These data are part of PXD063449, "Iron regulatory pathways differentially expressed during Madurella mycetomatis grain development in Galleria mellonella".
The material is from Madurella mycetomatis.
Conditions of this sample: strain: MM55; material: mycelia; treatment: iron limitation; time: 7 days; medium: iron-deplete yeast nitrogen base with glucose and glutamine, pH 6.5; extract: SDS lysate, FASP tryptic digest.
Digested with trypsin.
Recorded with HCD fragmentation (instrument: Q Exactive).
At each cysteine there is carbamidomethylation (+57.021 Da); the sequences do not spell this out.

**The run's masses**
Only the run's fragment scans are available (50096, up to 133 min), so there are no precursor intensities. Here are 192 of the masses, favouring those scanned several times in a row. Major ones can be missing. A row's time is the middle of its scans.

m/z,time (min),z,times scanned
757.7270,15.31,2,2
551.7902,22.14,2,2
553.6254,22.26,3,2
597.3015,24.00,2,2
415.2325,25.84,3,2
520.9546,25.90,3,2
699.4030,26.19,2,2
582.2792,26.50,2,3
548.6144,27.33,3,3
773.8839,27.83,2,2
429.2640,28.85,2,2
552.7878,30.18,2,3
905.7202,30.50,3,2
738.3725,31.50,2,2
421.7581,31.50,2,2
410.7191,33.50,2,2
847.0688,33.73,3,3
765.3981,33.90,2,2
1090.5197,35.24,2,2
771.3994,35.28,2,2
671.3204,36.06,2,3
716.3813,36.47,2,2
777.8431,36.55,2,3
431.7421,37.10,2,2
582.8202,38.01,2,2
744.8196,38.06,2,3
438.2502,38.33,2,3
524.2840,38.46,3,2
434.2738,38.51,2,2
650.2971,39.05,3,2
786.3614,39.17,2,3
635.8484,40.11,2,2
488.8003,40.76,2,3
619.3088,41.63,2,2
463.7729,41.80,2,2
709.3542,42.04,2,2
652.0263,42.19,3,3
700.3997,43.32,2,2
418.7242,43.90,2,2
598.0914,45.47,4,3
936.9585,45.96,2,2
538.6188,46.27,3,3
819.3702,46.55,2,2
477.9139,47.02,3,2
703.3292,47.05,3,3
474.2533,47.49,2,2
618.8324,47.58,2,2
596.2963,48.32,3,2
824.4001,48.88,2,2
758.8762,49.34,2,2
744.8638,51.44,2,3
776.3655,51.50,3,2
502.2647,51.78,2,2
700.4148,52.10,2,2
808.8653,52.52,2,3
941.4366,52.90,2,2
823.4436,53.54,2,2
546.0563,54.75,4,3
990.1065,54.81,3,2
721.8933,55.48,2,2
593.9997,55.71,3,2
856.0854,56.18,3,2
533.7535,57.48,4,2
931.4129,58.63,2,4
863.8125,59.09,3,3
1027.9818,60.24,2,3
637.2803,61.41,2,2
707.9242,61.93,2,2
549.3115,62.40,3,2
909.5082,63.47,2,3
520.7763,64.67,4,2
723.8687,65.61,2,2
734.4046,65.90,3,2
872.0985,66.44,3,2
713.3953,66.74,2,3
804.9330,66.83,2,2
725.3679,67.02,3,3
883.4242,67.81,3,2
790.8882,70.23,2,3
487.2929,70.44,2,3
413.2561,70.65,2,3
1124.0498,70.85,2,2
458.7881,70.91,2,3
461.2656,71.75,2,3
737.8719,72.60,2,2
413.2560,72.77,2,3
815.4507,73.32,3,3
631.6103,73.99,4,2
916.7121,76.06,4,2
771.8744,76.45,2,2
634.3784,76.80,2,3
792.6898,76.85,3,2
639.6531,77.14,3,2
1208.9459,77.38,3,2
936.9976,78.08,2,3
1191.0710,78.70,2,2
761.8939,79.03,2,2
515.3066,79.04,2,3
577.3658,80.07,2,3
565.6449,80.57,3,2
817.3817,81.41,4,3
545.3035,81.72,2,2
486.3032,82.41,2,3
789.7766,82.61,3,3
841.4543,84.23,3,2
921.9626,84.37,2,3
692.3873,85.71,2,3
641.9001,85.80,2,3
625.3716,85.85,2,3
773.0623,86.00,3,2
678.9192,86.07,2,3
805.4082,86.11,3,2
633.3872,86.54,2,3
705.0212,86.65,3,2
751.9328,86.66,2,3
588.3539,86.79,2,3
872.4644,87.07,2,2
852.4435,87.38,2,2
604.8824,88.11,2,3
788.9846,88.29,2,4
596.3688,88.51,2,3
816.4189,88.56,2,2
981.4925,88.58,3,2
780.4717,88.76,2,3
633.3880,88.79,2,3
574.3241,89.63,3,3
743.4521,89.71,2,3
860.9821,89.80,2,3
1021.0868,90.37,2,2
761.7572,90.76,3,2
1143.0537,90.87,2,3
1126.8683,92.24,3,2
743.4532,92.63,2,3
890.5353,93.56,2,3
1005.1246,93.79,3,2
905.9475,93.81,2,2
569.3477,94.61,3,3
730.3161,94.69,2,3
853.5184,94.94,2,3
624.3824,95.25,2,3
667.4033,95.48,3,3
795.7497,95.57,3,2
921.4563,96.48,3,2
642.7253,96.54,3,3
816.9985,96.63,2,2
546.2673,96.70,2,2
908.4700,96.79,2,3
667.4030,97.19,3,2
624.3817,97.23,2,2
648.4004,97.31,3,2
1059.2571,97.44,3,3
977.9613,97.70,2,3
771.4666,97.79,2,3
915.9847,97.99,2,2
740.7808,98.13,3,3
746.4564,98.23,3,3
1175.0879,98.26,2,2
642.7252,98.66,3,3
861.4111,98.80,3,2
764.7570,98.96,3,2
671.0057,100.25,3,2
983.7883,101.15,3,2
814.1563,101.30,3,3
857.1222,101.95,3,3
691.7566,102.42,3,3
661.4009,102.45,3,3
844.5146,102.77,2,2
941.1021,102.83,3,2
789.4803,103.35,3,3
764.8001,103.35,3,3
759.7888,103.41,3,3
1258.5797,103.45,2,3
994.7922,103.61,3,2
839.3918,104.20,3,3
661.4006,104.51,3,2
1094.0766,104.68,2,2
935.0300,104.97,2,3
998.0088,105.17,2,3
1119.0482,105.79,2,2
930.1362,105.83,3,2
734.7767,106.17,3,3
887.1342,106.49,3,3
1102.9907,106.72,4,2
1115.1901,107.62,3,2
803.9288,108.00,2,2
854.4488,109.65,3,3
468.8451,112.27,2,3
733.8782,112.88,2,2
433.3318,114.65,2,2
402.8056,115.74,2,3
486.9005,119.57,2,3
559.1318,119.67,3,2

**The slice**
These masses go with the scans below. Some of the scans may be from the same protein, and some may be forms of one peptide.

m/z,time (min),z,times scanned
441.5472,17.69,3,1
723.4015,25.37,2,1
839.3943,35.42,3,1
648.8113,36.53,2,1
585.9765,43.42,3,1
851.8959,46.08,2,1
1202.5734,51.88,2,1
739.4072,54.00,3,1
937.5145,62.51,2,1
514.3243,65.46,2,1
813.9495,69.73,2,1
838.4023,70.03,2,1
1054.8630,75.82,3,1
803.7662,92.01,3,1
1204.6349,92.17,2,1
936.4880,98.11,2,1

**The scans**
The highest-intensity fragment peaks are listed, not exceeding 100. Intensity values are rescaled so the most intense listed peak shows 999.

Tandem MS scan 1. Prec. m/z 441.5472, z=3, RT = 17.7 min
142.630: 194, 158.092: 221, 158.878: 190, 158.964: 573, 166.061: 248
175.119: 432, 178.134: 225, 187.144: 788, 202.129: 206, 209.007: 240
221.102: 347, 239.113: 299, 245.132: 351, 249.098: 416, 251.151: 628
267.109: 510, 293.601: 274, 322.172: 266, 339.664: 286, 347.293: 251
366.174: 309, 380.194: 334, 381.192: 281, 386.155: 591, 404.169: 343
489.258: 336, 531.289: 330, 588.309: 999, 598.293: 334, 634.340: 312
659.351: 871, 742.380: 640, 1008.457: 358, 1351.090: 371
Possible sequences:
#1 LHEHM[Oxidation]AGGGLER (prob. 98%)
Protein: dynamin GTPase (MMYC01_204436, A0A175W5Q6)
Peak assignments:
m/z 175.119: y1 +R
m/z 531.289: y5
m/z 588.309: y6 +G
m/z 659.351: y7 +A
m/z 251.151: b2 +LH
m/z 380.194: b3 +E
m/z 158.092: y1-NH3
m/z 404.169: internal HEH

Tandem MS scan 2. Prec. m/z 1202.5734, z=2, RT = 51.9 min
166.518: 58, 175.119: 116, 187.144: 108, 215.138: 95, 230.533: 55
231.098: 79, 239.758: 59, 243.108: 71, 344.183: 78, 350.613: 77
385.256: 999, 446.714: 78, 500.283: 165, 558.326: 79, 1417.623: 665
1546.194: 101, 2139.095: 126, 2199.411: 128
Possible sequences:
#1 TLTELNQSVPESECVTDDPIR with an M+1 precursor (prob. 90%)
Protein: dynamin GTPase (MMYC01_204436, A0A175W5Q6)
Peak assignments:
m/z 175.119: y1 +R
m/z 385.256: y3 +PI
m/z 500.283: y4 +D
m/z 1417.623: y12
m/z 215.138: b2 +TL
m/z 187.144: a2
m/z 231.098: internal TE
m/z 243.108: internal NQ
m/z 344.183: internal LTE

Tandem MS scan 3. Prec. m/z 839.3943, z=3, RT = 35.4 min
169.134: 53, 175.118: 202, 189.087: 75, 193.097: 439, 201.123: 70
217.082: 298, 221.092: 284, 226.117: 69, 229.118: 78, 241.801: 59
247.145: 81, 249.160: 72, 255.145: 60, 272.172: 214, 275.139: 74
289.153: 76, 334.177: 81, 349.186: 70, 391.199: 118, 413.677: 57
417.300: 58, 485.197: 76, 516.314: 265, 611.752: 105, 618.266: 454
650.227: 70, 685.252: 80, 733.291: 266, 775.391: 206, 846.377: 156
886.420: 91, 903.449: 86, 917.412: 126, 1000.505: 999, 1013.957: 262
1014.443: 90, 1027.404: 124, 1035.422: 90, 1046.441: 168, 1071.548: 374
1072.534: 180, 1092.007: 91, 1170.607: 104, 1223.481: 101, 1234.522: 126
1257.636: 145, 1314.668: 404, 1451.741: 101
Possible sequences:
#1 GYIGVGDGDGSSHGSVAPQGSDVIER (prob. 99%)
Protein: Peptide hydrolase (MMYC01_203087, A0A175WE40)
Peak assignments:
m/z 175.118: y1 +R
m/z 516.314: y4 +VIE
m/z 775.391: y7 +GSD
m/z 903.449: y8 +Q
m/z 1000.505: y9 +P
m/z 1071.548: y10 +A
m/z 1170.607: y11 +V
m/z 1257.636: y12 +S
m/z 1314.668: y13 +G
m/z 1451.741: y14 +H
m/z 1013.957: y21(2+)
m/z 1092.007: y23(2+) +GV
m/z 221.092: b2 +GY
m/z 334.177: b3 +I
m/z 391.199: b4 +G
m/z 886.420: y8-NH3
m/z 193.097: a2
m/z 226.117: internal PQ
m/z 485.197: internal PQGSD

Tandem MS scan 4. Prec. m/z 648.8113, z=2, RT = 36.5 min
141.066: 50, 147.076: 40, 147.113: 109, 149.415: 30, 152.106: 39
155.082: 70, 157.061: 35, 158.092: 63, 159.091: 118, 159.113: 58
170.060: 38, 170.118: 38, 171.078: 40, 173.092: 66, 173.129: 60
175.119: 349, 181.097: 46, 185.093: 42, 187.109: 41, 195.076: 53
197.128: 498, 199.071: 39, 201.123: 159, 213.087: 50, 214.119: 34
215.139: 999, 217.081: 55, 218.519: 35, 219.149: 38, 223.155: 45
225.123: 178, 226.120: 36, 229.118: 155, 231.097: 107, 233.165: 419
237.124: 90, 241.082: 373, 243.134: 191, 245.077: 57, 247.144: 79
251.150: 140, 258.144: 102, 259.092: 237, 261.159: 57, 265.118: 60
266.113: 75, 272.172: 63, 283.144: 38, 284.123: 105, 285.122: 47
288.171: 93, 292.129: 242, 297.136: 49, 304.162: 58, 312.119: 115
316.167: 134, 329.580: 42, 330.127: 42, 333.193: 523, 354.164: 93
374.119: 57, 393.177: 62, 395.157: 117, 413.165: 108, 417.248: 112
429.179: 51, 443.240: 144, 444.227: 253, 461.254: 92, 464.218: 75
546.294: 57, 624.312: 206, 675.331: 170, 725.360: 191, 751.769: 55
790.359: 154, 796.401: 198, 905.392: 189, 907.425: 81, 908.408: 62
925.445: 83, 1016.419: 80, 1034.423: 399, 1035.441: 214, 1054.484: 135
Possible sequences:
#1 ELEEATYQWK (prob. 99%)
Protein: dynamin GTPase (MMYC01_204436, A0A175W5Q6)
Peak assignments:
m/z 147.113: y1 +K
m/z 333.193: y2 +W
m/z 461.254: y3 +Q
m/z 624.312: y4 +Y
m/z 725.360: y5 +T
m/z 796.401: y6 +A
m/z 925.445: y7 +E
m/z 1054.484: y8 +E
m/z 243.134: b2 +EL
m/z 316.167: y2-NH3
m/z 443.240: y3-H2O
m/z 444.227: y3-NH3
m/z 907.425: y7-H2O
m/z 908.408: y7-NH3
m/z 225.123: b2-H2O
m/z 354.164: b3-H2O
m/z 215.139: a2
m/z 393.177: internal TYQ
m/z 464.218: internal ATYQ
m/z 159.091: imm. W

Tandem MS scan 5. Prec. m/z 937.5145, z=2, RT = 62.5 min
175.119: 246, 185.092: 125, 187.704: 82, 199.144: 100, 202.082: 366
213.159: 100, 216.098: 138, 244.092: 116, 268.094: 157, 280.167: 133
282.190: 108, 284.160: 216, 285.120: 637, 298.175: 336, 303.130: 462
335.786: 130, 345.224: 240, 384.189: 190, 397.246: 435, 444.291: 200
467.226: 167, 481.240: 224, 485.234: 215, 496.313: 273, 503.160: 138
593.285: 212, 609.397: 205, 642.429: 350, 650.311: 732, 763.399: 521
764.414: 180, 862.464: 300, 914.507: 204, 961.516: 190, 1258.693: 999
Possible sequences:
#1 SNTVTLPSIVVIGSQSSGK (prob. 90%)
Protein: dynamin GTPase (MMYC01_204436, A0A175W5Q6)
Peak assignments:
m/z 593.285: y6
m/z 650.311: y7 +G
m/z 763.399: y8 +I
m/z 862.464: y9 +V
m/z 961.516: y10 +V
m/z 1258.693: y13 +PSI
m/z 202.082: b2 +SN
m/z 303.130: b3 +T
m/z 285.120: b3-H2O
m/z 384.189: b4-H2O
m/z 485.234: b5-H2O
m/z 185.092: internal PS
m/z 199.144: internal VV
m/z 213.159: internal IV
m/z 216.098: internal NT
m/z 280.167: internal LPS-H2O
m/z 298.175: internal LPS
m/z 397.246: internal PSIV
m/z 496.313: internal PSIVV
m/z 609.397: internal PSIVVI

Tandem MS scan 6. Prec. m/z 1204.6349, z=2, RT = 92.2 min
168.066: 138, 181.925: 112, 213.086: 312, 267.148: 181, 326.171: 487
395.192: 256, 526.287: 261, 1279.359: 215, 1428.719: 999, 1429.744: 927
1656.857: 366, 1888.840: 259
Possible sequences:
#1 IPDLSLIDLPGYIQVAGENQPR (prob. 60%)
#2 something unlisted (prob. 40%)
Protein: dynamin GTPase (MMYC01_204436, A0A175W5Q6), if the peptide is right
Peak assignments:
m/z 1428.719: y13
m/z 1656.857: y15 +DL
m/z 326.171: b3 +IPD
m/z 526.287: b5 +LS
m/z 213.086: internal PD

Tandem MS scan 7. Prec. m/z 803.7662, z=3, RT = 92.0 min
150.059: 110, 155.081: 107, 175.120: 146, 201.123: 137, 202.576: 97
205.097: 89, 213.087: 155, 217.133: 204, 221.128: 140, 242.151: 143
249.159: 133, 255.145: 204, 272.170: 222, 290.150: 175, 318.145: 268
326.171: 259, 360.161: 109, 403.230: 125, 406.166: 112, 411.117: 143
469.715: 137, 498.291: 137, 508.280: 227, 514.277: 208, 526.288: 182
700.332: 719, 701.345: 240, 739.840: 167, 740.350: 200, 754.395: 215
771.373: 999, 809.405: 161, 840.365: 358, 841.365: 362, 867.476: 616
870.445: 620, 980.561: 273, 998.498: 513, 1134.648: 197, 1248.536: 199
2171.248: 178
Possible sequences:
#1 IPDLSLIDLPGYIQVAGENQPR with an M+1 precursor (prob. 99%)
Protein: dynamin GTPase (MMYC01_204436, A0A175W5Q6)
Peak assignments:
m/z 175.120: y1 +R
m/z 272.170: y2 +P
m/z 514.277: y4 +NQ
m/z 700.332: y6 +GE
m/z 771.373: y7 +A
m/z 870.445: y8 +V
m/z 998.498: y9 +Q
m/z 326.171: b3 +IPD
m/z 526.288: b5 +LS
m/z 867.476: b8 +LID
m/z 980.561: b9 +L
m/z 1134.648: b11 +PG
m/z 255.145: y2-NH3
m/z 508.280: b5-H2O
m/z 498.291: a5
m/z 155.081: internal PG
m/z 201.123: internal LS
m/z 213.087: internal PD
m/z 242.151: internal IQ
m/z 318.145: internal PGY

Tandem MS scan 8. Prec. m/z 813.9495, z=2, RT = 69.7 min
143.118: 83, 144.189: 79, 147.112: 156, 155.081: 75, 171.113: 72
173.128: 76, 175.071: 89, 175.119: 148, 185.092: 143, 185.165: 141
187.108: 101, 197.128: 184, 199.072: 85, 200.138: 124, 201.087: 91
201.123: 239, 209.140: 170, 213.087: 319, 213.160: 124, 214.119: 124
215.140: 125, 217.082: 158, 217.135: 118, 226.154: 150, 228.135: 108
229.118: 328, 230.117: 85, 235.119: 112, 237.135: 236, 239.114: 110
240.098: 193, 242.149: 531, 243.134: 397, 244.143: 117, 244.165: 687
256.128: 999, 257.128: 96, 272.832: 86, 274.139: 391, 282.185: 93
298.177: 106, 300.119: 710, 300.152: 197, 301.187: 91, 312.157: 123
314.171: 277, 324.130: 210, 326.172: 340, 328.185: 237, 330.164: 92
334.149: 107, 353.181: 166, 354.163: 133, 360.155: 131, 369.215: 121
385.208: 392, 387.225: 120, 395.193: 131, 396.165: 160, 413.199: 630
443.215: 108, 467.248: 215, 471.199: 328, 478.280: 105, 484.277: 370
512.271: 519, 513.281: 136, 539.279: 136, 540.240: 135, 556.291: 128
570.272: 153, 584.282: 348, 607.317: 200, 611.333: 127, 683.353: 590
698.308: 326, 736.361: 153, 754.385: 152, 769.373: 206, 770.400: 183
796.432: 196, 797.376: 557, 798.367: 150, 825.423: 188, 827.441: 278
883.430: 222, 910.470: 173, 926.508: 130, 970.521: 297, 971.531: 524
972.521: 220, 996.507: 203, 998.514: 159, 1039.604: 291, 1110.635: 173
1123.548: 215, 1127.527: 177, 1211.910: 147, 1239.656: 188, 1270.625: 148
Possible sequences:
#1 SSVLEAIVGHEFLPK with an M+1 precursor (prob. 99%)
Protein: dynamin GTPase (MMYC01_204436, A0A175W5Q6)
Peak assignments:
m/z 147.112: y1 +K
m/z 244.165: y2 +P
m/z 827.441: y7
m/z 926.508: y8 +V
m/z 1039.604: y9 +I
m/z 1110.635: y10 +A
m/z 175.071: b2 +SS
m/z 274.139: b3 +V
m/z 387.225: b4 +L
m/z 226.154: y2-H2O
m/z 611.333: y11-H2O(2+)
m/z 256.128: b3-H2O
m/z 369.215: b4-H2O

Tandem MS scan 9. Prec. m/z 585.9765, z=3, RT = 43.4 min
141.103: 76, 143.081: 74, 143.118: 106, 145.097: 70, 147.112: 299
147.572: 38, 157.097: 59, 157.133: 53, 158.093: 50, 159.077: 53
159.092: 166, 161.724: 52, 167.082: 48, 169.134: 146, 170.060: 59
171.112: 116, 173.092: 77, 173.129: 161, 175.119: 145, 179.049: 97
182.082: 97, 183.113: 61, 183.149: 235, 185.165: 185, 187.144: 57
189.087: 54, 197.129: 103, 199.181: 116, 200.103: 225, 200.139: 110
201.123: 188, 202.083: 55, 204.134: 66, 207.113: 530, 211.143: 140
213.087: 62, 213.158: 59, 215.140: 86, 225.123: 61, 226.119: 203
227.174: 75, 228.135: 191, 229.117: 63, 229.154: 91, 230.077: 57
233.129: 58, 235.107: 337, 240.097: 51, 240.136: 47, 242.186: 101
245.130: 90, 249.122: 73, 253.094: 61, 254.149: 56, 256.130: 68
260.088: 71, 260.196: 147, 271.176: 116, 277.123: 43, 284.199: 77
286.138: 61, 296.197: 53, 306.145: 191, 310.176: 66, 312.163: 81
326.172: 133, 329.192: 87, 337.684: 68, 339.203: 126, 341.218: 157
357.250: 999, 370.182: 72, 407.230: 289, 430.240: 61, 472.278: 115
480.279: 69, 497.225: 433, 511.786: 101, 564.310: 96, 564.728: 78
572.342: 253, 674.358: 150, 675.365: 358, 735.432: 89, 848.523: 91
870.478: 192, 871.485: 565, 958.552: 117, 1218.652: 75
Possible sequences:
#1 AYATSDGIEISLKPYK (prob. 95%)
Protein: dynamin GTPase (MMYC01_204436, A0A175W5Q6)
Peak assignments:
m/z 147.112: y1 +K
m/z 310.176: y2 +Y
m/z 407.230: y3 +P
m/z 735.432: y6 +SLK
m/z 848.523: y7 +I
m/z 675.365: y12(2+)
m/z 235.107: b2 +AY
m/z 306.145: b3 +A
m/z 480.279: y8-H2O(2+)
m/z 207.113: a2

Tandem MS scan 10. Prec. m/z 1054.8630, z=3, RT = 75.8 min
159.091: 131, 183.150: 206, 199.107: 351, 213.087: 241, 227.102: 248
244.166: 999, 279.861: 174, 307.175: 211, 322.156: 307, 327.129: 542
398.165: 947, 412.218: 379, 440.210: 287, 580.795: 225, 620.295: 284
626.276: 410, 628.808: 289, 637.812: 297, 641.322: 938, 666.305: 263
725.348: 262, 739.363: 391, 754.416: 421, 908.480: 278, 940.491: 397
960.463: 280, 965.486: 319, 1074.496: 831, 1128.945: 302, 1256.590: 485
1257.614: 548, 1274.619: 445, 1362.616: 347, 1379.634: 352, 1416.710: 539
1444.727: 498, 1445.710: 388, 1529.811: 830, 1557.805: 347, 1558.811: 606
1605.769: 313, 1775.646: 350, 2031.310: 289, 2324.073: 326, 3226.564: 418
Possible sequences:
#1 YWNRPIEDLSVALPEPDNIADLPNADPK (prob. 90%)
Protein: dynamin GTPase (MMYC01_204436, A0A175W5Q6)
Peak assignments:
m/z 244.166: y2 +PK
m/z 641.322: y6
m/z 754.416: y7 +L
m/z 1605.769: y15
m/z 620.295: b4
m/z 1074.496: b8
m/z 1274.619: b10 +LS
m/z 637.812: b10(2+)
m/z 1444.727: b12 +VA
m/z 1557.805: b13 +L
m/z 412.218: y4-H2O
m/z 628.808: b10-H2O(2+)
m/z 322.156: a2
m/z 1529.811: a13
m/z 199.107: internal PE-CO
m/z 213.087: internal PD
m/z 227.102: internal PE
m/z 327.129: internal PDN
m/z 398.165: internal PNAD
m/z 626.276: internal PDNIAD
m/z 159.091: imm. W
m/z 1558.811: b13+i

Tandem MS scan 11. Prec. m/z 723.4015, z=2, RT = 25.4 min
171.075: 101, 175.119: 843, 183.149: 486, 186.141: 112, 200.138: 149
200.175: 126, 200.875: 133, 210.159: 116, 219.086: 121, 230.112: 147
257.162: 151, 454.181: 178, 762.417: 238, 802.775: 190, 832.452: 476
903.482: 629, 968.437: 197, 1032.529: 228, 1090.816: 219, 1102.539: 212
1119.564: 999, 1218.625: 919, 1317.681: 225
Possible sequences:
#1 KVVSEAASTVLADR (prob. 99%)
Protein: dynamin GTPase (MMYC01_204436, A0A175W5Q6)
Peak assignments:
m/z 175.119: y1 +R
m/z 832.452: y8
m/z 903.482: y9 +A
m/z 1032.529: y10 +E
m/z 1119.564: y11 +S
m/z 1218.625: y12 +V
m/z 1317.681: y13 +V
m/z 1102.539: y11-NH3
m/z 210.159: b2-H2O
m/z 200.175: a2
m/z 230.112: internal AAS

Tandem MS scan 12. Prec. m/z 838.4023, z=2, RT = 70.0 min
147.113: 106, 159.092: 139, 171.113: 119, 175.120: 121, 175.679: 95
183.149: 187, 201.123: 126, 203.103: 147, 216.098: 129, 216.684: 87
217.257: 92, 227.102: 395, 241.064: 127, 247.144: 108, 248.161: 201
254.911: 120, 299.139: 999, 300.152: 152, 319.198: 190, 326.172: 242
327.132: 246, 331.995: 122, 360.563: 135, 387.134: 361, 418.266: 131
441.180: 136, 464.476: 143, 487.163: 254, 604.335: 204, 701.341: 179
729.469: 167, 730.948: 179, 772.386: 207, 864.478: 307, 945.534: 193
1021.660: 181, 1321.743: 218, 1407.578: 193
Possible sequences:
#1 YYCPEVFLDAVATK (prob. 99%)
Protein: dynamin GTPase (MMYC01_204436, A0A175W5Q6)
Peak assignments:
m/z 147.113: y1 +K
m/z 248.161: y2 +T
m/z 319.198: y3 +A
m/z 418.266: y4 +V
m/z 604.335: y6 +DA
m/z 864.478: y8 +FL
m/z 327.132: b2 +YY
m/z 487.163: b3 +C
m/z 945.534: y9-H2O
m/z 299.139: a2
m/z 300.152: internal LDA
m/z 326.172: internal PEV
m/z 387.134: internal CPE

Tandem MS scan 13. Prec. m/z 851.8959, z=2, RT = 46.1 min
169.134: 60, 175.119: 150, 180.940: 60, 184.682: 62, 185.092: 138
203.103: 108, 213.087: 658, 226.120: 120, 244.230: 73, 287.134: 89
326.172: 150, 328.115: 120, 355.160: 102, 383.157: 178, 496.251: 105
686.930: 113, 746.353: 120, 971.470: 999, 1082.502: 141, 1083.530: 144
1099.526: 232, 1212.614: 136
Possible sequences:
#1 YDPDIQPQEWAQGR (prob. 90%)
Protein: dynamin GTPase (MMYC01_204436, A0A175W5Q6)
Peak assignments:
m/z 175.119: y1 +R
m/z 746.353: y6
m/z 971.470: y8 +PQ
m/z 1099.526: y9 +Q
m/z 1212.614: y10 +I
m/z 1082.502: y9-NH3
m/z 185.092: internal DP-CO
m/z 213.087: internal DP
m/z 226.120: internal QP
m/z 326.172: internal PDI
m/z 328.115: internal DPD
m/z 355.160: internal PQE

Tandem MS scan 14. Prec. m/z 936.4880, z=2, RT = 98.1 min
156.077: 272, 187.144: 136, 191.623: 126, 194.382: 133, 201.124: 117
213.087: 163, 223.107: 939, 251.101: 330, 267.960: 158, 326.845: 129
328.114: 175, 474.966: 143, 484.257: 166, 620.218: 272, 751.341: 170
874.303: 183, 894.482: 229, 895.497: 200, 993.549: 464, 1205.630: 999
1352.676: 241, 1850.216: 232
Possible sequences: unidentified

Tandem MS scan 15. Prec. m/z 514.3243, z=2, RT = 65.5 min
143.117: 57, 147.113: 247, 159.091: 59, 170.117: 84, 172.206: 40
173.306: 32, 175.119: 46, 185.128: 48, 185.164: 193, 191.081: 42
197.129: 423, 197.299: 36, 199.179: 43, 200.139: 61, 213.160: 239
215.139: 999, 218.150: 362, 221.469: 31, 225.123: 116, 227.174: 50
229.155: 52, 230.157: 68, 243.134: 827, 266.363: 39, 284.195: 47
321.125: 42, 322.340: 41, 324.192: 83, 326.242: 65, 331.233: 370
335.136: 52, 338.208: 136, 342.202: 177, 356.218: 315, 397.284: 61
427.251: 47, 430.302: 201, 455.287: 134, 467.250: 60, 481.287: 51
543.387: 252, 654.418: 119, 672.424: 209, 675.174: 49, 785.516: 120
Possible sequences:
#1 ELLELVLAK (prob. 99%)
Protein: dynamin GTPase (MMYC01_204436, A0A175W5Q6)
Peak assignments:
m/z 147.113: y1 +K
m/z 218.150: y2 +A
m/z 331.233: y3 +L
m/z 430.302: y4 +V
m/z 543.387: y5 +L
m/z 672.424: y6 +E
m/z 785.516: y7 +L
m/z 243.134: b2 +EL
m/z 356.218: b3 +L
m/z 200.139: y2-H2O
m/z 654.418: y6-H2O
m/z 225.123: b2-H2O
m/z 338.208: b3-H2O
m/z 467.250: b4-H2O
m/z 215.139: a2
m/z 185.128: internal LA
m/z 185.164: internal LV-CO
m/z 199.179: internal LL-CO
m/z 213.160: internal LV
m/z 227.174: internal LL
m/z 284.195: internal VLA
m/z 324.192: internal ELV-H2O
m/z 326.242: internal LVL
m/z 342.202: internal ELV
m/z 397.284: internal LVLA
m/z 455.287: internal LELV

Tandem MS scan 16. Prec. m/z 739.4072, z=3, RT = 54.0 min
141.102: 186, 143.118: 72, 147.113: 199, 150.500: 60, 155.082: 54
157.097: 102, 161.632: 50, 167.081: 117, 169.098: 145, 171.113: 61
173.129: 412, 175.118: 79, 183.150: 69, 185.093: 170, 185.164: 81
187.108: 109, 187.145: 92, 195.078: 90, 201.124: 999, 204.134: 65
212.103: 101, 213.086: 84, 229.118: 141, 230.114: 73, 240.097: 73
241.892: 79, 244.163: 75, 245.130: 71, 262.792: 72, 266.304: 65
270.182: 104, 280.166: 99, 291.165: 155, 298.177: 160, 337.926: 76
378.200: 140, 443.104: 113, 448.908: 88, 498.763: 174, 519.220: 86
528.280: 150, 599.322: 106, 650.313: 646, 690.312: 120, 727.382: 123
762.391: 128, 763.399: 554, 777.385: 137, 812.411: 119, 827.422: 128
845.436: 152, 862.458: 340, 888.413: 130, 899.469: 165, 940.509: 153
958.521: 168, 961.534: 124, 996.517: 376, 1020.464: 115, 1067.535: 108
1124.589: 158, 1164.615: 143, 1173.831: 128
Compared with scan 5, this peptide measures about 342.19 Da heavier. Shared peaks include scan 5's y7, y8, y9 and y10.
Possible sequences:
#1 VDKSNTVTLPSIVVIGSQSSGK (prob. 99%)
Protein: dynamin GTPase (MMYC01_204436, A0A175W5Q6)
Peak assignments:
m/z 147.113: y1 +K
m/z 204.134: y2 +G
m/z 291.165: y3 +S
m/z 378.200: y4 +S
m/z 650.313: y7 +GSQ
m/z 763.399: y8 +I
m/z 862.458: y9 +V
m/z 961.534: y10 +V
m/z 845.436: b8
m/z 958.521: b9 +L
m/z 528.280: b10(2+) +P
m/z 827.422: b8-H2O
m/z 940.509: b9-H2O
m/z 1124.589: b11-H2O
m/z 187.108: a2
m/z 270.182: internal VIG
m/z 280.166: internal LPS-H2O
m/z 298.177: internal LPS

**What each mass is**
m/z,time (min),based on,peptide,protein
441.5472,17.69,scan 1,LHEHM[Oxidation]AGGGLER,dynamin GTPase (A0A175W5Q6)
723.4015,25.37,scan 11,KVVSEAASTVLADR,dynamin GTPase (A0A175W5Q6)
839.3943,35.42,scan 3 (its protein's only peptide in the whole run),GYIGVGDGDGSSHGSVAPQGSDVIER,Peptide hydrolase (A0A175WE40) (rests on one peptide)
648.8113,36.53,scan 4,ELEEATYQWK,dynamin GTPase (A0A175W5Q6)
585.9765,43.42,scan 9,AYATSDGIEISLKPYK,dynamin GTPase (A0A175W5Q6)
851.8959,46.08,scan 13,YDPDIQPQEWAQGR,dynamin GTPase (A0A175W5Q6)
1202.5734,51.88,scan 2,TLTELNQSVPESECVTDDPIR with an M+1 precursor,dynamin GTPase (A0A175W5Q6)
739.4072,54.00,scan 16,VDKSNTVTLPSIVVIGSQSSGK,dynamin GTPase (A0A175W5Q6)
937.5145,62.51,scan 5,SNTVTLPSIVVIGSQSSGK,dynamin GTPase (A0A175W5Q6)
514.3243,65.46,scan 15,ELLELVLAK,dynamin GTPase (A0A175W5Q6)
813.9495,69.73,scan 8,SSVLEAIVGHEFLPK with an M+1 precursor,dynamin GTPase (A0A175W5Q6)
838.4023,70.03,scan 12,YYCPEVFLDAVATK,dynamin GTPase (A0A175W5Q6)
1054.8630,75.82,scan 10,YWNRPIEDLSVALPEPDNIADLPNADPK,dynamin GTPase (A0A175W5Q6)
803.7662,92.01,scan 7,IPDLSLIDLPGYIQVAGENQPR with an M+1 precursor,dynamin GTPase (A0A175W5Q6)
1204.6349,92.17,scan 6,IPDLSLIDLPGYIQVAGENQPR (uncertain),"dynamin GTPase (A0A175W5Q6), if the peptide is right"
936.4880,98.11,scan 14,unassigned,-

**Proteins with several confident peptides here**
- Scans 1, 2, 4, 5, 7, 8, 9, 10, 11, 12, 13, 15 and 16: 13 peptides of dynamin GTPase (MMYC01_204436, A0A175W5Q6). These scans cover residues 235-271, 315-335, 343-364, 522-531, 588-615, 668-711, 810-823, 852-863 and 882-890 of its 917 residues. Scan 6 may belong here too.